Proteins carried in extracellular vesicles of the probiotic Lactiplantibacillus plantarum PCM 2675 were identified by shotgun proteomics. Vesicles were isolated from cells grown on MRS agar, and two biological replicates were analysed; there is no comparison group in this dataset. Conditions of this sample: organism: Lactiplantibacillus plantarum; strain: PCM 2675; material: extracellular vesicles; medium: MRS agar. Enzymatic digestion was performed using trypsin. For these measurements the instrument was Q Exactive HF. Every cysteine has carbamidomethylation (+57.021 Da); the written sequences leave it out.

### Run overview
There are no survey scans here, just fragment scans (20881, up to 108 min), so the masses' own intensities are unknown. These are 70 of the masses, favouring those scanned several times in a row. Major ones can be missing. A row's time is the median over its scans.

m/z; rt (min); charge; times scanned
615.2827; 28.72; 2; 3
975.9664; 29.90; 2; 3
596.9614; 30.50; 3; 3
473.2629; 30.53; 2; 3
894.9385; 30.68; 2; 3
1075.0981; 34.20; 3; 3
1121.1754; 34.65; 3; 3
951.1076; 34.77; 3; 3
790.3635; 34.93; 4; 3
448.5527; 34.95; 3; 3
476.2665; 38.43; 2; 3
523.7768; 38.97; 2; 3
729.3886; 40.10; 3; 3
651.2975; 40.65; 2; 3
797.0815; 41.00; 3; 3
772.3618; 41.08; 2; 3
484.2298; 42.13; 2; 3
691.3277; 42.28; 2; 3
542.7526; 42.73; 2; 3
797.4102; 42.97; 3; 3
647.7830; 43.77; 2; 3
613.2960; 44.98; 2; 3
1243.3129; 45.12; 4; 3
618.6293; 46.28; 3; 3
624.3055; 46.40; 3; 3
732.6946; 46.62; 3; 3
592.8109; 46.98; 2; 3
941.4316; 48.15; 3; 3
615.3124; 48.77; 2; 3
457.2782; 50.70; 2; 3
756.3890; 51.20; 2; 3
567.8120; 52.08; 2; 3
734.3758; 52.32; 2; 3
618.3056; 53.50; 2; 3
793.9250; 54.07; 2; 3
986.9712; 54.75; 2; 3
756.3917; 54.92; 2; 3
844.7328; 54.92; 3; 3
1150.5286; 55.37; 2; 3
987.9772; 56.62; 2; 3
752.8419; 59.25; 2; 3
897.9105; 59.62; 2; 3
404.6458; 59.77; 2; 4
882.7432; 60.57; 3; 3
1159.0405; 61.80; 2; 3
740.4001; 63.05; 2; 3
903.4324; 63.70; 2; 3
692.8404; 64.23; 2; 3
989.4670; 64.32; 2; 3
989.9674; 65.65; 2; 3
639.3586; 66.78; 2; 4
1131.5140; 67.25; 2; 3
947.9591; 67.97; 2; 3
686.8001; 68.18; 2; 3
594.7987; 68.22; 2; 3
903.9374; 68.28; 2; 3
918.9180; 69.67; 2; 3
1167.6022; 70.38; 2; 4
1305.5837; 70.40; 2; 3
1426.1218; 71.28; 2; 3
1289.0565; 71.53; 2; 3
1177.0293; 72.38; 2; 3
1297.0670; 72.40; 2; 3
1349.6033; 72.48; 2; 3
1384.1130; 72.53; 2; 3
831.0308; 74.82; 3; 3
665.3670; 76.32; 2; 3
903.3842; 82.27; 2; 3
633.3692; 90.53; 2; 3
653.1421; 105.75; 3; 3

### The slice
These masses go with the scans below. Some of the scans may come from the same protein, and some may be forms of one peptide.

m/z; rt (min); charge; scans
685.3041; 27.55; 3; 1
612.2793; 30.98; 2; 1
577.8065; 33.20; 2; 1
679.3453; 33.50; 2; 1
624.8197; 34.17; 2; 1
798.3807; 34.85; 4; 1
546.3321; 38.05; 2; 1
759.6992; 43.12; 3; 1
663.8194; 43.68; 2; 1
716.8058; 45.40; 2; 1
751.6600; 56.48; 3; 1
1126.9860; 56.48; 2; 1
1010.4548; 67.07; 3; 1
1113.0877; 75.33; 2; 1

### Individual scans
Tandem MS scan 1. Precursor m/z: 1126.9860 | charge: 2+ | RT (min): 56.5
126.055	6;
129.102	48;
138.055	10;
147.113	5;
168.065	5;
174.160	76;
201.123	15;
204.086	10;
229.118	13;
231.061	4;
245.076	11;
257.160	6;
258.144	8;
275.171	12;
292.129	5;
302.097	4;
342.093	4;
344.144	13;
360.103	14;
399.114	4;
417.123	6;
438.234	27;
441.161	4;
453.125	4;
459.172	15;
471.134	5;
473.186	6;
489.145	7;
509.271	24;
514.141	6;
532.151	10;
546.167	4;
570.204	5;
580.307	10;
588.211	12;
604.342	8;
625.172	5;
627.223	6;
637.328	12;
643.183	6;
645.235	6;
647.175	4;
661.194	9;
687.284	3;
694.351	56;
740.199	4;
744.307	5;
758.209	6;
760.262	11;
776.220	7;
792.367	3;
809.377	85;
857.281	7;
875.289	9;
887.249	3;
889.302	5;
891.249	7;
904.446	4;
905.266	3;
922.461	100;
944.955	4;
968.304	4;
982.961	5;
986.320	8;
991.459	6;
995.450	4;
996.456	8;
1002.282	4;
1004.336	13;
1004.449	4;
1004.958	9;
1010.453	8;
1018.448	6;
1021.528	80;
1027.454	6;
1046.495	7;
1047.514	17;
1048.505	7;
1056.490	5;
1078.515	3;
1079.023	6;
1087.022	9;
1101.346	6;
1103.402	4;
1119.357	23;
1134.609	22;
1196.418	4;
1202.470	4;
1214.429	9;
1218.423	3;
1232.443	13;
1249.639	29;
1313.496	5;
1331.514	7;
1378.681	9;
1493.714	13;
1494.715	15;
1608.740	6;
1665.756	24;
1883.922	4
Peptide call: VEDDEGDDEDIVIDGGAAYQK
P(correct): 0.99
Identified fragments:
* 129.102 = y1-H2O
* 147.113 = y1
* 201.123 = a2
* 229.118 = b2
* 231.061 = internal DD
* 245.076 = internal ED
* 257.160 = y2-H2O
* 258.144 = y2-NH3
* 275.171 = y2
* 292.129 = internal YQ
* 302.097 = internal DEG
* 342.093 = internal EDD-H2O
* 344.144 = b3
* 360.103 = internal EDD
* 417.123 = internal DDEG
* 438.234 = y3
* 441.161 = b4-H2O
* 459.172 = b4
* 473.186 = internal DEDI
* 489.145 = internal EDDE
* 509.271 = y4
* 570.204 = b5-H2O
* 580.307 = y5
* 588.211 = b5
* 627.223 = b6-H2O
* 637.328 = y6
* 645.235 = b6
* 694.351 = y7
* 760.262 = b7
* 809.377 = y8
* 857.281 = b8-H2O
* 875.289 = b8
* 904.446 = y9-H2O
* 922.461 = y9
* 986.320 = b9-H2O
* 1004.336 = b9
* 1021.528 = y10
* 1101.346 = b10-H2O
* 1119.357 = b10
* 1134.609 = y11
* 1214.429 = b11-H2O
* 1232.443 = b11
* 1249.639 = y12
* 1313.496 = b12-H2O
* 1331.514 = b12
* 1378.681 = y13
* 1493.714 = y14
* 1494.715 = y14 M+1
* 1608.740 = y15
* 1665.756 = y16

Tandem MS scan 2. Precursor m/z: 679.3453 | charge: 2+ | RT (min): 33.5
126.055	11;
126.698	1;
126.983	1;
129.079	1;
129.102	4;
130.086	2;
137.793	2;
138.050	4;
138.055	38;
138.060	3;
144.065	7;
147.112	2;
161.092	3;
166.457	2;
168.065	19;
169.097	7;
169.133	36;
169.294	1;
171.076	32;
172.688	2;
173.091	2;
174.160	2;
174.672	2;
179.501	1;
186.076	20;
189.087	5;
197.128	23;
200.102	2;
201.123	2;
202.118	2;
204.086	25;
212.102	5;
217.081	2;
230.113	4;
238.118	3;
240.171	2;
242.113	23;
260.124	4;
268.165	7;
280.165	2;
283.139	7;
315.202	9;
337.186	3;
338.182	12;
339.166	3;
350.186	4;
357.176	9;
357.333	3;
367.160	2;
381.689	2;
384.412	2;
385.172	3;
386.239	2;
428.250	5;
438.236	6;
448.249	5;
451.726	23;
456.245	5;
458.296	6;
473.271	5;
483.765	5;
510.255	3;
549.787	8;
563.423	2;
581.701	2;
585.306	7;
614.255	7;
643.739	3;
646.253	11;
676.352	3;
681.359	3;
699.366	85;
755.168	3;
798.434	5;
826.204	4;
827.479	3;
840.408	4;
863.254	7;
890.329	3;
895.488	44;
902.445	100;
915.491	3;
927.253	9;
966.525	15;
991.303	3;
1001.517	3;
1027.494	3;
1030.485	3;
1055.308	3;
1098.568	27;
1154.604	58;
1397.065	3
Peptide call: TSAPVPESAPAK with O-linked sugar of composition HexNAc1 (+203.079 Da); the site is not settled
P(correct): 0.90
Identified fragments:
* 129.102 = y1-H2O
* 130.086 = y1-NH3
* 138.055 = HexNAc fragment
* 144.065 = HexNAc fragment
* 147.112 = y1
* 161.092 = a2
* 168.065 = HexNAc-2H2O
* 169.097 = internal AP
* 169.133 = internal PV-CO
* 171.076 = b2-H2O
* 186.076 = HexNAc-H2O
* 189.087 = b2
* 197.128 = internal PV
* 201.123 = y2-NH3
* 204.086 = HexNAc
* 217.081 = internal ES
* 242.113 = b3-H2O
* 260.124 = b3
* 268.165 = internal APV
* 315.202 = y3
* 339.166 = b4-H2O
* 350.186 = y7++
* 357.176 = b4
* 385.172 = internal PESA
* 386.239 = y4
* 428.250 = a5
* 438.236 = b5-H2O
* 448.249 = y9++
* 456.245 = b5
* 473.271 = y5
* 483.765 = y10++
* 510.255 = internal PVPES
* 681.359 = y7-H2O
* 699.366 = y7
* 798.434 = y8
* 840.408 = b9
* 895.488 = y9
* 966.525 = y10
* 1154.604 = Y0

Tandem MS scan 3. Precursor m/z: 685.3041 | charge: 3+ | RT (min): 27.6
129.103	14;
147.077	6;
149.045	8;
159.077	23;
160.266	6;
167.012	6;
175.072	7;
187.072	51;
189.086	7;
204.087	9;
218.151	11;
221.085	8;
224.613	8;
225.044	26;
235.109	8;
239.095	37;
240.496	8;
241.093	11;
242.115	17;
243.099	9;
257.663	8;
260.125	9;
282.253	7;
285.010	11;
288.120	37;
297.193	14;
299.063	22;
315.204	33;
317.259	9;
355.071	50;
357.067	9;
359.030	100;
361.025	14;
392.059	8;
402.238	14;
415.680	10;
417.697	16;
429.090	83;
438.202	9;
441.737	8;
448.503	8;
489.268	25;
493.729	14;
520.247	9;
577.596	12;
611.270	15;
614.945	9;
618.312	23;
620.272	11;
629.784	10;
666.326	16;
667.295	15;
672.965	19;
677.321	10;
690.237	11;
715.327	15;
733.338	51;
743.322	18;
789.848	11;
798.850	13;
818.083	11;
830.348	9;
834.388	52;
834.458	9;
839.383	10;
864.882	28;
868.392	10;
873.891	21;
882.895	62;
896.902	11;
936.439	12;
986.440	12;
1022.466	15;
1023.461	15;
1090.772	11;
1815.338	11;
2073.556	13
Peptide call: DATPAKSDDESTTDESSPAK at M+2
P(correct): 0.99
Identified fragments:
* 129.103 = y1-H2O
* 159.077 = a2
* 187.072 = b2
* 218.151 = y2
* 260.125 = a3
* 288.120 = b3
* 297.193 = y3-H2O
* 315.204 = y3
* 402.238 = y4
* 417.697 = y8++
* 438.202 = b5-H2O
* 489.268 = y5
* 618.312 = y6
* 715.327 = y7-H2O
* 733.338 = y7
* 789.848 = y15-H2O++
* 798.850 = y15++
* 834.388 = y8
* 873.891 = y17-H2O++
* 882.895 = y17++
* 1022.466 = y10
* 1023.461 = y10 M+1

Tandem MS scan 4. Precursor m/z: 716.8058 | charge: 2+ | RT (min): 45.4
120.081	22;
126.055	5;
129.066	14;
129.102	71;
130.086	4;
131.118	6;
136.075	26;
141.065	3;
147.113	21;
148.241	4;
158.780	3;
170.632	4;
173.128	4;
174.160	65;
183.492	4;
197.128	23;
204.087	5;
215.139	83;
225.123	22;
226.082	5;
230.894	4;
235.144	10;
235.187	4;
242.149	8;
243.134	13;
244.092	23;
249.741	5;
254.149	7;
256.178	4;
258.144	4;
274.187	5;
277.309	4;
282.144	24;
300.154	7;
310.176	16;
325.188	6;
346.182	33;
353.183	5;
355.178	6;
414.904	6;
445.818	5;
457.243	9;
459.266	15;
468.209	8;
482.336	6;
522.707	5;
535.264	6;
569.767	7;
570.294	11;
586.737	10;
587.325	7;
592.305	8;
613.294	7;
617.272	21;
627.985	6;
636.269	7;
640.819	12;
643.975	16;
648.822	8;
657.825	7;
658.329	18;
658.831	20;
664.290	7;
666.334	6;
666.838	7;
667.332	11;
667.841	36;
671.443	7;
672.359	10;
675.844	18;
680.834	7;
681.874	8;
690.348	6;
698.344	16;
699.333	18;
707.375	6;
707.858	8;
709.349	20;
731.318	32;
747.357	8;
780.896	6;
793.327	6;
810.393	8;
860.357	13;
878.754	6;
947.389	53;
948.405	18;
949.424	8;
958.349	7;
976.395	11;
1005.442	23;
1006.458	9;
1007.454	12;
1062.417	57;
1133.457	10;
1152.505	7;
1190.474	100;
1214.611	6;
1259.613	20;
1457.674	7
Peptide call: EIGADSENCFYK
P(correct): 0.99
Identified fragments:
* 120.081 = immonium F
* 129.102 = y1-H2O
* 130.086 = y1-NH3
* 136.075 = immonium Y
* 147.113 = y1
* 215.139 = a2
* 225.123 = b2-H2O
* 242.149 = internal IGA
* 243.134 = b2
* 244.092 = internal GAD
* 282.144 = b3-H2O
* 300.154 = b3
* 310.176 = y2
* 353.183 = b4-H2O
* 457.243 = y3
* 468.209 = b5-H2O
* 522.707 = y8-H2O++
* 586.737 = y10-H2O++
* 617.272 = y4
* 731.318 = y5
* 860.357 = y6
* 947.389 = y7
* 958.349 = b9-H2O
* 1062.417 = y8
* 1133.457 = y9
* 1190.474 = y10

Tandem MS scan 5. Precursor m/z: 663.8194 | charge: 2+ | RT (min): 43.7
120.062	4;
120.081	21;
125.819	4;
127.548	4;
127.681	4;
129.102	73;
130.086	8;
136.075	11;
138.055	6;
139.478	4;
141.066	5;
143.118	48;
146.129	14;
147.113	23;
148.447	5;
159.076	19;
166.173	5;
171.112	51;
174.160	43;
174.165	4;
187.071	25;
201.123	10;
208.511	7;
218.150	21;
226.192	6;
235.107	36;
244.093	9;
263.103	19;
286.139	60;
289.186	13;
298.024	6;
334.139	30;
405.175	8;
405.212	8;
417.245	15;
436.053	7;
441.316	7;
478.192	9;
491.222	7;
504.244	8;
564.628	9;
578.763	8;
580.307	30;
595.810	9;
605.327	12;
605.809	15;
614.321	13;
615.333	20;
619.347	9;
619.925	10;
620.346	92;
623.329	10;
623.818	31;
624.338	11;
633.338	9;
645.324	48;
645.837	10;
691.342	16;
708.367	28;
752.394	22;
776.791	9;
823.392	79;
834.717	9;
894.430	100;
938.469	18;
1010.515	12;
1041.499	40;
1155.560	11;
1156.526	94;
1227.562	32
Peptide call: VADFADQYQAAK
P(correct): 0.99
Identified fragments:
* 120.081 = immonium F
* 129.102 = y1-H2O
* 130.086 = y1-NH3
* 136.075 = immonium Y
* 143.118 = a2
* 147.113 = y1
* 159.076 = internal AD-CO
* 171.112 = b2
* 187.071 = internal AD
* 201.123 = y2-NH3
* 218.150 = y2
* 235.107 = internal DF-CO
* 244.093 = internal DQ
* 263.103 = internal DF
* 286.139 = b3
* 289.186 = y3
* 334.139 = internal ADF
* 405.175 = internal ADFA
* 417.245 = y4
* 478.192 = internal ADQY
* 491.222 = internal QYQA
* 504.244 = b5
* 578.763 = y10++
* 580.307 = y5
* 691.342 = y6-NH3
* 708.367 = y6
* 823.392 = y7
* 894.430 = y8
* 1041.499 = y9
* 1156.526 = y10
* 1227.562 = y11

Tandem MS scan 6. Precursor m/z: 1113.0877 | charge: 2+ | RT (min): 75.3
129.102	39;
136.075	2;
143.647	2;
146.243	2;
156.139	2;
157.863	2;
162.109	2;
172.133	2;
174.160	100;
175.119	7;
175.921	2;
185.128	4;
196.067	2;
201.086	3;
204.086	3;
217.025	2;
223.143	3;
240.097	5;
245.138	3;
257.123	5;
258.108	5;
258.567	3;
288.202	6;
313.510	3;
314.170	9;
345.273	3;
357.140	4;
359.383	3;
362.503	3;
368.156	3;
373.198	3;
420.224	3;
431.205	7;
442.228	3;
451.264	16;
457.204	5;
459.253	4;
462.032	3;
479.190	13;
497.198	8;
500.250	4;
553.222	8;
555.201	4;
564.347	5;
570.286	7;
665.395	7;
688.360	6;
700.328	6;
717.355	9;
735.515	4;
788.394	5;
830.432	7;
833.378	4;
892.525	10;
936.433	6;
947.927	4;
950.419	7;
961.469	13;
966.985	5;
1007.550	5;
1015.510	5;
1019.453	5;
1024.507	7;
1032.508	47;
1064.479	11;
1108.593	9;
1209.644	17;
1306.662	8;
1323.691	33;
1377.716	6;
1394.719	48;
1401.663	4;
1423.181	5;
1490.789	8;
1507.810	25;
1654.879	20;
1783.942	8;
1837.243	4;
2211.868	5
Peptide call: LAEQQFLANTTDNLTLYLR at M+1
P(correct): 0.99
Identified fragments:
* 136.075 = immonium Y
* 175.119 = y1
* 185.128 = b2
* 201.086 = internal AE
* 240.097 = internal EQ-H2O
* 257.123 = internal QQ
* 258.108 = internal EQ
* 288.202 = y2
* 314.170 = b3
* 442.228 = b4
* 451.264 = y3
* 457.204 = internal AEQQ
* 564.347 = y4
* 570.286 = b5
* 665.395 = y5
* 700.328 = b6-NH3
* 717.355 = b6
* 830.432 = b7
* 892.525 = y7
* 1007.550 = y8
* 1015.510 = b9
* 1108.593 = y9
* 1209.644 = y10
* 1306.662 = y11-NH3
* 1323.691 = y11
* 1394.719 = y12
* 1490.789 = y13-NH3
* 1507.810 = y13
* 1654.879 = y14

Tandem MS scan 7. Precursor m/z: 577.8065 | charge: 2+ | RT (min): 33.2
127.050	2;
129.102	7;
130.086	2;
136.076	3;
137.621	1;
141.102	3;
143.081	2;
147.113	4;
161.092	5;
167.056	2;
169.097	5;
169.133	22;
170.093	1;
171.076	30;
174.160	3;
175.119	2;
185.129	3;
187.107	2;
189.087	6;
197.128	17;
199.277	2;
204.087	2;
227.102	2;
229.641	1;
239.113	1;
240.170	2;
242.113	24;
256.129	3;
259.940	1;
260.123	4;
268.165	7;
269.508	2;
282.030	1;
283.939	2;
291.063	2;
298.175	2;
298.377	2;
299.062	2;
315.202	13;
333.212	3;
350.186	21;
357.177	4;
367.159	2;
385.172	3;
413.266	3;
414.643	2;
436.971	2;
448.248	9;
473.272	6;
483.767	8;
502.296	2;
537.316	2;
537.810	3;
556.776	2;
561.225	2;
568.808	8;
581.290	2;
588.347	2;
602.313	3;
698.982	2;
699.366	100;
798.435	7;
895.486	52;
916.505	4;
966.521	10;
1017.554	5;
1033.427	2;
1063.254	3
Peptide call: TSAPVPESAPAK
P(correct): 0.99
Identified fragments:
* 129.102 = y1-H2O
* 130.086 = y1-NH3
* 141.102 = internal AP-CO
* 147.113 = y1
* 161.092 = a2
* 169.097 = internal AP
* 169.133 = internal PV-CO
* 171.076 = b2-H2O
* 189.087 = b2
* 197.128 = internal PV
* 227.102 = internal PE
* 242.113 = b3-H2O
* 256.129 = internal SAP
* 260.123 = b3
* 268.165 = internal APV
* 298.175 = y3-NH3
* 315.202 = y3
* 350.186 = y7++
* 357.177 = b4
* 385.172 = internal PESA
* 448.248 = y9++
* 473.272 = y5
* 483.767 = y10++
* 581.290 = internal PVPESA
* 602.313 = y6
* 699.366 = y7
* 798.435 = y8
* 895.486 = y9
* 966.521 = y10

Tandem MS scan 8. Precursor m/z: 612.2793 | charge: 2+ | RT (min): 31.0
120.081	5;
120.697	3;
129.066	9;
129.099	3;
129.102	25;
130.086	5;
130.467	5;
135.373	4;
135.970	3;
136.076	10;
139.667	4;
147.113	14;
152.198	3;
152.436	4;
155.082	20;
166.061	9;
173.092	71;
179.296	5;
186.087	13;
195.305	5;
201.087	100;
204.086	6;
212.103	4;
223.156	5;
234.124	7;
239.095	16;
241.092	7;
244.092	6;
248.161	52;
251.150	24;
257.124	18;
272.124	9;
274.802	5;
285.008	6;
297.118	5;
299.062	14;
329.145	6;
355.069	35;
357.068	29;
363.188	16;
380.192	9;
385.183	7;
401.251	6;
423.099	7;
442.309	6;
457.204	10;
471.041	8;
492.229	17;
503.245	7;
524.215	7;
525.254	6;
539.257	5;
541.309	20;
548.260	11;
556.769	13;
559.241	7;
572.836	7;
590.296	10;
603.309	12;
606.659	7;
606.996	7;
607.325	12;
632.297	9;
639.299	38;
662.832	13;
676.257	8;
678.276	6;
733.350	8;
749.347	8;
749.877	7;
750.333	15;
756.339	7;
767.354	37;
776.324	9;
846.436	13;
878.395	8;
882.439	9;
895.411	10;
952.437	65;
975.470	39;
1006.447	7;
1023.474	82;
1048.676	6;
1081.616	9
Peptide call: AEAGQQFEDTK
P(correct): 0.99
Identified fragments:
* 120.081 = immonium F
* 129.066 = internal AG
* 129.102 = y1-H2O
* 130.086 = y1-NH3
* 147.113 = y1
* 173.092 = a2
* 186.087 = internal GQ
* 201.087 = b2
* 248.161 = y2
* 257.124 = internal QQ
* 272.124 = b3
* 329.145 = b4
* 363.188 = y3
* 385.183 = internal AGQQ
* 457.204 = b5
* 492.229 = y4
* 639.299 = y5
* 749.347 = y6-H2O
* 750.333 = y6-NH3
* 767.354 = y6
* 878.395 = y7-NH3
* 895.411 = y7
* 952.437 = y8
* 1006.447 = y9-NH3
* 1023.474 = y9

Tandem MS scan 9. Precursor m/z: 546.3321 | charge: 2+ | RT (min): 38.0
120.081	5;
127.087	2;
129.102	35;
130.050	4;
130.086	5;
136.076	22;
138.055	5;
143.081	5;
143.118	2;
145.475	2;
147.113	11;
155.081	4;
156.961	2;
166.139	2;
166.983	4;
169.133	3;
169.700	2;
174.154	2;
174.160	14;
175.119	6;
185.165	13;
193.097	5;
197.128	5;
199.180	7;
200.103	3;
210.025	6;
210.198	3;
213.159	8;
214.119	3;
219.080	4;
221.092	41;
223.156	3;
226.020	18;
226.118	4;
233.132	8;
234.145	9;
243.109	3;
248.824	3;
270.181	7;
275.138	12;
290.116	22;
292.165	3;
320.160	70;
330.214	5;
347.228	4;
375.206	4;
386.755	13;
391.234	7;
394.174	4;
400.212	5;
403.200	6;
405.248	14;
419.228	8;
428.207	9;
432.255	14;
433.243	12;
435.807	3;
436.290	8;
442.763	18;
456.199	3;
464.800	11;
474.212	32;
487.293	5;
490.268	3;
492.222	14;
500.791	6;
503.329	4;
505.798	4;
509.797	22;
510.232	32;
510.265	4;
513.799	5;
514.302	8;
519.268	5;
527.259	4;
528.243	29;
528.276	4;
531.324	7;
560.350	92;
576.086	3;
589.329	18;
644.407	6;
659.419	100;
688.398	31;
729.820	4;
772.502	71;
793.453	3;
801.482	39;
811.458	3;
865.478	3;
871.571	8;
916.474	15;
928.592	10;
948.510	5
Peptide call: YGVIVGSIRK
P(correct): 0.99
Identified fragments:
* 129.102 = y1-H2O
* 130.086 = y1-NH3
* 136.076 = immonium Y
* 147.113 = y1
* 185.165 = internal VI-CO
* 193.097 = a2
* 213.159 = internal VI
* 221.092 = b2
* 270.181 = internal GVI
* 292.165 = a3
* 320.160 = b3
* 330.214 = y6++
* 386.755 = y7++
* 405.248 = a4
* 433.243 = b4
* 436.290 = y8++
* 464.800 = y9++
* 503.329 = y4
* 514.302 = b5-H2O
* 560.350 = y5
* 589.329 = b6
* 659.419 = y6
* 772.502 = y7
* 871.571 = y8
* 928.592 = y9

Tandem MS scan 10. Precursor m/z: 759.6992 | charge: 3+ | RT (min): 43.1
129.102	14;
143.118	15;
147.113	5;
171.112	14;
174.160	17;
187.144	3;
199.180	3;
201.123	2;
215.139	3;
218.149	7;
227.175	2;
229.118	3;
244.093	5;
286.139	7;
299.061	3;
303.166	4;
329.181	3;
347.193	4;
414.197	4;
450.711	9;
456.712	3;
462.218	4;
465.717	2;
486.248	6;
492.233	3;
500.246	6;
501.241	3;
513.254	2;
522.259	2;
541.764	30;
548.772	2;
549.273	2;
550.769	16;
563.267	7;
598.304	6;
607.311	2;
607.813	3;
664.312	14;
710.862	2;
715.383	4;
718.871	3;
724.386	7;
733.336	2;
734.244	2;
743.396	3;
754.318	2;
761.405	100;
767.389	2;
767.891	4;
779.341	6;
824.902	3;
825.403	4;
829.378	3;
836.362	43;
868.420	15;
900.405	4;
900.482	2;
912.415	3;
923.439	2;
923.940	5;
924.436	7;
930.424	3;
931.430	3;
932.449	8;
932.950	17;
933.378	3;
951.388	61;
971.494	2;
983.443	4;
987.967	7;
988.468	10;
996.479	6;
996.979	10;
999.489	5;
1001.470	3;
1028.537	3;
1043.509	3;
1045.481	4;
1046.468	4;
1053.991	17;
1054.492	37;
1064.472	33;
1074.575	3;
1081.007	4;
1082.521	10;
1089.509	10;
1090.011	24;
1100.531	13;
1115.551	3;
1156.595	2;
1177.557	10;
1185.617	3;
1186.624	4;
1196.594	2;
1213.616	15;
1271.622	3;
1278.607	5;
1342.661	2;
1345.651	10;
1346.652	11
Peptide call: VADQQSDRVTIIDGDTTDEAK
P(correct): 0.99
Identified fragments:
* 129.102 = y1-H2O
* 143.118 = a2
* 147.113 = y1
* 171.112 = b2
* 187.144 = internal TI-CO
* 199.180 = internal II-CO
* 201.123 = y2-NH3
* 215.139 = internal TI
* 218.149 = y2
* 227.175 = internal II
* 229.118 = internal ID
* 244.093 = internal DQ
* 286.139 = b3
* 329.181 = y3-H2O
* 347.193 = y3
* 414.197 = b4
* 450.711 = b8++
* 462.218 = y4
* 500.246 = b9++
* 541.764 = b10-H2O++
* 550.769 = b10++
* 563.267 = y5
* 598.304 = b11-H2O++
* 607.311 = b11++
* 607.813 = b11++ M+1
* 664.312 = y6
* 767.389 = y14++
* 779.341 = y7
* 824.902 = y15++
* 825.403 = y15++ M+1
* 836.362 = y8
* 868.420 = y16++
* 923.439 = y17-H2O++
* 923.940 = y17-NH3++
* 924.436 = y17-NH3++ M+1
* 932.449 = y17++
* 933.378 = y9-H2O
* 951.388 = y9
* 971.494 = a9
* 987.967 = y18-NH3++
* 988.468 = y18-NH3++ M+1
* 996.479 = y18++
* 996.979 = y18++ M+1
* 999.489 = b9
* 1045.481 = y19-NH3++
* 1046.468 = y10-H2O
* 1053.991 = y19++
* 1054.492 = y19++ M+1
* 1064.472 = y10
* 1082.521 = b10-H2O
* 1089.509 = y20++
* 1090.011 = y20++ M+1
* 1100.531 = b10
* 1177.557 = y11
* 1185.617 = a11
* 1196.594 = b11-NH3
* 1213.616 = b11
* 1278.607 = y12

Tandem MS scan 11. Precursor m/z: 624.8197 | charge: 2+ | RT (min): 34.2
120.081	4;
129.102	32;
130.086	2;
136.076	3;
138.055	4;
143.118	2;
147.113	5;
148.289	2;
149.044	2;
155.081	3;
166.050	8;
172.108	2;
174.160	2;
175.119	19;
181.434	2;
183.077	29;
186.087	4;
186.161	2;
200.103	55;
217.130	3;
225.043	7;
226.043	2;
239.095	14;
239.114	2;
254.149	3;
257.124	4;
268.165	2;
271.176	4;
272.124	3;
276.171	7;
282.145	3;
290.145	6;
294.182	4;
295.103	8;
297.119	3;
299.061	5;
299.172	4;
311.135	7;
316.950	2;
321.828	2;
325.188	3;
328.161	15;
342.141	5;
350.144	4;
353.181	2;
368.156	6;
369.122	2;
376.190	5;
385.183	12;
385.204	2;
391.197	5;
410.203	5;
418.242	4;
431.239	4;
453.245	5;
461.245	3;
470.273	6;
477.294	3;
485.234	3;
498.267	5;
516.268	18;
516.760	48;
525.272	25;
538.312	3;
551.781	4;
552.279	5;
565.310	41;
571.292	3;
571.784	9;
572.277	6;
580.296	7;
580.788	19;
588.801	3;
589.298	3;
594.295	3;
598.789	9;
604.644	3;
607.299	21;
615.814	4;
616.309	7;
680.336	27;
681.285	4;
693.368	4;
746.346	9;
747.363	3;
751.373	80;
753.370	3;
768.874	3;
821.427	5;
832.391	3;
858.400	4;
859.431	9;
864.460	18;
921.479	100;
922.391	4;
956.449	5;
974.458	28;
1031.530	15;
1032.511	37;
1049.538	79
Peptide call: AQQGIADFKDR
P(correct): 0.99
Identified fragments:
* 120.081 = immonium F
* 172.108 = a2
* 175.119 = y1
* 183.077 = b2-NH3
* 186.087 = internal QG
* 200.103 = b2
* 257.124 = internal QQ
* 290.145 = y2
* 299.172 = internal QGI
* 311.135 = b3-NH3
* 328.161 = b3
* 368.156 = b4-NH3
* 376.190 = y6++
* 385.183 = b4
* 418.242 = y3
* 461.245 = y8++
* 470.273 = a5
* 498.267 = b5
* 516.268 = y9-H2O++
* 516.760 = y9-NH3++
* 525.272 = y9++
* 552.279 = b6-NH3
* 565.310 = y4
* 580.296 = y10-H2O++
* 580.788 = y10-NH3++
* 589.298 = y10++
* 615.814 = parent-H2O++
* 616.309 = parent-NH3++
* 680.336 = y5
* 751.373 = y6
* 864.460 = y7
* 921.479 = y8
* 1031.530 = y9-H2O
* 1032.511 = y9-NH3
* 1049.538 = y9
Likely also present: FKDLGEEHFK (2+), giving y1 147.113, b2 276.171, y2 294.182, b3 391.197, y3 431.239, y6 746.346, y7 859.431, b8 956.449, y8 974.458

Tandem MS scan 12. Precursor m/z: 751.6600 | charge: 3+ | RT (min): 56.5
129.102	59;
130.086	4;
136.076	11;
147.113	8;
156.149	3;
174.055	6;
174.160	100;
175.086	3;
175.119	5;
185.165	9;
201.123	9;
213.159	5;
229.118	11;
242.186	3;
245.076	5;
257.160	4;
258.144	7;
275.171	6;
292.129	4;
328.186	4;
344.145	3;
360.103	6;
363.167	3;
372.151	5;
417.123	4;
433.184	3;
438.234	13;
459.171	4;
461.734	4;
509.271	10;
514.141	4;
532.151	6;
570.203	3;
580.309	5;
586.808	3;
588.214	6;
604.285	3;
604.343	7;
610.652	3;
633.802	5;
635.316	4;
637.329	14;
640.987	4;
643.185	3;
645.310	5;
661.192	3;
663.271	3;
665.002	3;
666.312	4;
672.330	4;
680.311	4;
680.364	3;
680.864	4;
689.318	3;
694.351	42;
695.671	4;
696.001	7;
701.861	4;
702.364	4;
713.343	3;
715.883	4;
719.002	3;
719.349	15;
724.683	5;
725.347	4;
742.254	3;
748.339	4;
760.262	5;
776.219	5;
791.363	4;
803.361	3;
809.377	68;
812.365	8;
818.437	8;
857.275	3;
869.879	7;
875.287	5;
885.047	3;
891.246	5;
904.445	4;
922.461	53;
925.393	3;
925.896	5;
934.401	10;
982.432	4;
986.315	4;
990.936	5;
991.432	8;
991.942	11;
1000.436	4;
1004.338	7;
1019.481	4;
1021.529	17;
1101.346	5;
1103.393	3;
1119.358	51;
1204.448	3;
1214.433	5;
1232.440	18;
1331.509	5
Same neutral mass as scan 1, at another charge and at about the same time. The peaks in common include that scan's y3, y4, y5, y6, y7, y8, y9 and y10.
Peptide call: VEDDEGDDEDIVIDGGAAYQK
P(correct): 0.99
Identified fragments:
* 129.102 = y1-H2O
* 130.086 = y1-NH3
* 136.076 = immonium Y
* 147.113 = y1
* 185.165 = internal IV-CO
* 201.123 = a2
* 213.159 = internal IV
* 229.118 = b2
* 245.076 = internal ED
* 257.160 = y2-H2O
* 258.144 = y2-NH3
* 275.171 = y2
* 292.129 = internal YQ
* 328.186 = internal DIV
* 344.145 = b3
* 360.103 = internal EDD
* 363.167 = internal AYQ
* 417.123 = internal DDEG
* 438.234 = y3
* 459.171 = b4
* 461.734 = y9++
* 509.271 = y4
* 570.203 = b5-H2O
* 580.309 = y5
* 588.214 = b5
* 637.329 = y6
* 694.351 = y7
* 742.254 = b7-H2O
* 760.262 = b7
* 791.363 = y8-H2O
* 809.377 = y8
* 857.275 = b8-H2O
* 875.287 = b8
* 904.445 = y9-H2O
* 922.461 = y9
* 986.315 = b9-H2O
* 1004.338 = b9
* 1021.529 = y10
* 1101.346 = b10-H2O
* 1119.358 = b10
* 1204.448 = a11
* 1214.433 = b11-H2O
* 1232.440 = b11
* 1331.509 = b12

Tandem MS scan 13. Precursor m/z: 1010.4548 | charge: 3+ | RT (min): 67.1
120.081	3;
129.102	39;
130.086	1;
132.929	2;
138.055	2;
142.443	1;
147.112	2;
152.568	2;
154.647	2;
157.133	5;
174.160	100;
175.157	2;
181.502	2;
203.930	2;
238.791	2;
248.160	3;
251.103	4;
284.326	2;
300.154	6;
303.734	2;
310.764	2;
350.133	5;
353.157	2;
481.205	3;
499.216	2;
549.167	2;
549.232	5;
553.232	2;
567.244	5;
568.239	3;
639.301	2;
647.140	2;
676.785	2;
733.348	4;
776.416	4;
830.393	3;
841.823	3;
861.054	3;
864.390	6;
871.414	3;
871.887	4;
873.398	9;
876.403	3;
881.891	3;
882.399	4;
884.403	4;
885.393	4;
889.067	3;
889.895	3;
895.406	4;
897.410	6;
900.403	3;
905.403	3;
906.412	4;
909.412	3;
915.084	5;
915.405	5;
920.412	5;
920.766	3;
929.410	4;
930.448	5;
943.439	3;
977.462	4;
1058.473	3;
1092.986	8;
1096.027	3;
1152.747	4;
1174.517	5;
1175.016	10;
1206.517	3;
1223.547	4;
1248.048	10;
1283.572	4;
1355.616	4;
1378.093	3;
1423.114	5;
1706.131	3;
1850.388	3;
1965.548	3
Peptide call: AIDYAFYANDAAEDFKAEAGQQFEDTK at M+1
P(correct): 0.90
Identified fragments:
* 120.081 = immonium F
* 129.102 = y1-H2O
* 130.086 = y1-NH3
* 147.112 = y1
* 157.133 = a2
* 248.160 = y2
* 300.154 = b3
* 639.301 = y5
* 871.887 = y15++
* 895.406 = y7
* 897.410 = b8-H2O
* 1058.473 = b20-H2O++
* 1092.986 = y20++
* 1174.517 = y21++
* 1175.016 = y21++ M+1
* 1206.517 = y11-NH3
* 1223.547 = y11
* 1248.048 = y22++
* 1283.572 = y23++

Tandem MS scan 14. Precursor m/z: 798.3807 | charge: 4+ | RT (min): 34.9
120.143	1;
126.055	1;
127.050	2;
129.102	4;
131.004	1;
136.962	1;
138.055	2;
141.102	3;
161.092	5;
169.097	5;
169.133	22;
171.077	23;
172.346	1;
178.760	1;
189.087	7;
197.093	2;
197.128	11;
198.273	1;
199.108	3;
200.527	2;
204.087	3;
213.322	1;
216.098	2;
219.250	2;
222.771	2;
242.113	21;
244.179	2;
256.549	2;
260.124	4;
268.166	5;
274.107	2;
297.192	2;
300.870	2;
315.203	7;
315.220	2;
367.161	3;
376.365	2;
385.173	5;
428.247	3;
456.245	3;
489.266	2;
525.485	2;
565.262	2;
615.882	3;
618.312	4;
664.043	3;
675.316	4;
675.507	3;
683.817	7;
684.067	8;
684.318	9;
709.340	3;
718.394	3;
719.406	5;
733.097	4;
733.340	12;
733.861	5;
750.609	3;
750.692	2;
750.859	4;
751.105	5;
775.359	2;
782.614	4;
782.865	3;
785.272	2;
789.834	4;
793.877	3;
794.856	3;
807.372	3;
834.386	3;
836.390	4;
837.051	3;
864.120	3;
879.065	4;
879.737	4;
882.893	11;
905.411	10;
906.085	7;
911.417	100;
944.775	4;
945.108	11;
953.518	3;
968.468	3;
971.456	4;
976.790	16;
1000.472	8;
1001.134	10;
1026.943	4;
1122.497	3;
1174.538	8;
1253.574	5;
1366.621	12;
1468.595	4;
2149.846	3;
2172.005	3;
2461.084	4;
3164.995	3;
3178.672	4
Peptide call: TSAPVPESAPAKDATPAKSDDESTTDESSPAK at M+3
P(correct): 0.90
Identified fragments:
* 129.102 = y1-H2O
* 141.102 = internal AP-CO
* 161.092 = a2
* 169.097 = internal AP
* 169.133 = internal PV-CO
* 171.077 = b2-H2O
* 189.087 = b2
* 197.128 = internal PV
* 199.108 = internal TP
* 242.113 = b3-H2O
* 260.124 = b3
* 268.166 = internal APV
* 297.192 = y3-H2O
* 315.203 = y3
* 385.173 = internal PESA
* 428.247 = a5
* 456.245 = b5
* 489.266 = y5
* 618.312 = y6
* 733.340 = y7
* 750.609 = y30++++
* 750.859 = y30++++ M+1
* 751.105 = y30++++ M+2
* 789.834 = y15-H2O++
* 834.386 = y8
* 879.065 = y26+++
* 882.893 = y17++
* 911.417 = y27+++
* 976.790 = y29+++
* 1000.472 = y30+++
* 1174.538 = y23++
* 1253.574 = y25++
* 1366.621 = y27++
* 1468.595 = y14

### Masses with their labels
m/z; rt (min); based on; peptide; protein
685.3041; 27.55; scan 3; DATPAKSDDESTTDESSPAK at M+2; YtxH domain-containing protein (A0A0G9F7J3)
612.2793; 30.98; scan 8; AEAGQQFEDTK; YtxH domain-containing protein (A0A0G9F7J3)
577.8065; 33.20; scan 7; TSAPVPESAPAK; YtxH domain-containing protein (A0A0G9F7J3)
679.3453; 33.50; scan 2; TSAPVPESAPAK + O-linked sugar of composition HexNAc1 (+203.079 Da) (site open); YtxH domain-containing protein (A0A0G9F7J3)
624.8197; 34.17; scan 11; AQQGIADFKDR; YtxH domain-containing protein (A0A0G9F7J3)
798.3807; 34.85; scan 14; TSAPVPESAPAKDATPAKSDDESTTDESSPAK at M+3; YtxH domain-containing protein (A0A0G9F7J3)
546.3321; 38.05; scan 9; YGVIVGSIRK; NAD(P)H-dependent oxidoreductase (A0A241RNJ7)
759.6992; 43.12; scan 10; VADQQSDRVTIIDGDTTDEAK; SDR family oxidoreductase (A0A0G9FEG9)
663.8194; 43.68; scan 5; VADFADQYQAAK; YtxH domain-containing protein (A0A0G9F7J3)
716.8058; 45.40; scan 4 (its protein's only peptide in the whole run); EIGADSENCFYK; DUF3892 domain-containing protein (A0A241RT64) (rests on one peptide)
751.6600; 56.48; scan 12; VEDDEGDDEDIVIDGGAAYQK; YtxH domain-containing protein (A0A0G9F7J3)
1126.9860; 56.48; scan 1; VEDDEGDDEDIVIDGGAAYQK; YtxH domain-containing protein (A0A0G9F7J3)
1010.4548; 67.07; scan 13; AIDYAFYANDAAEDFKAEAGQQFEDTK at M+1; YtxH domain-containing protein (A0A0G9F7J3)
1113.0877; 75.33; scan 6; LAEQQFLANTTDNLTLYLR at M+1; SDR family oxidoreductase (A0A0G9FEG9)

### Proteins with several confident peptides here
- Scans 1, 2, 3, 5, 7, 8, 11, 12, 13 and 14: 8 peptides of YtxH domain-containing protein (JH395_05665, A0A0G9F7J3, Lactiplantibacillus plantarum). These scans cover residues 36-73, 76-87, 112-132 and 139-170 of its 170 residues.
- Scans 6 and 10: 2 peptides of SDR family oxidoreductase (JH395_13745, A0A0G9FEG9, Lactiplantibacillus plantarum). These scans cover residues 16-34 and 39-59 of its 212 residues.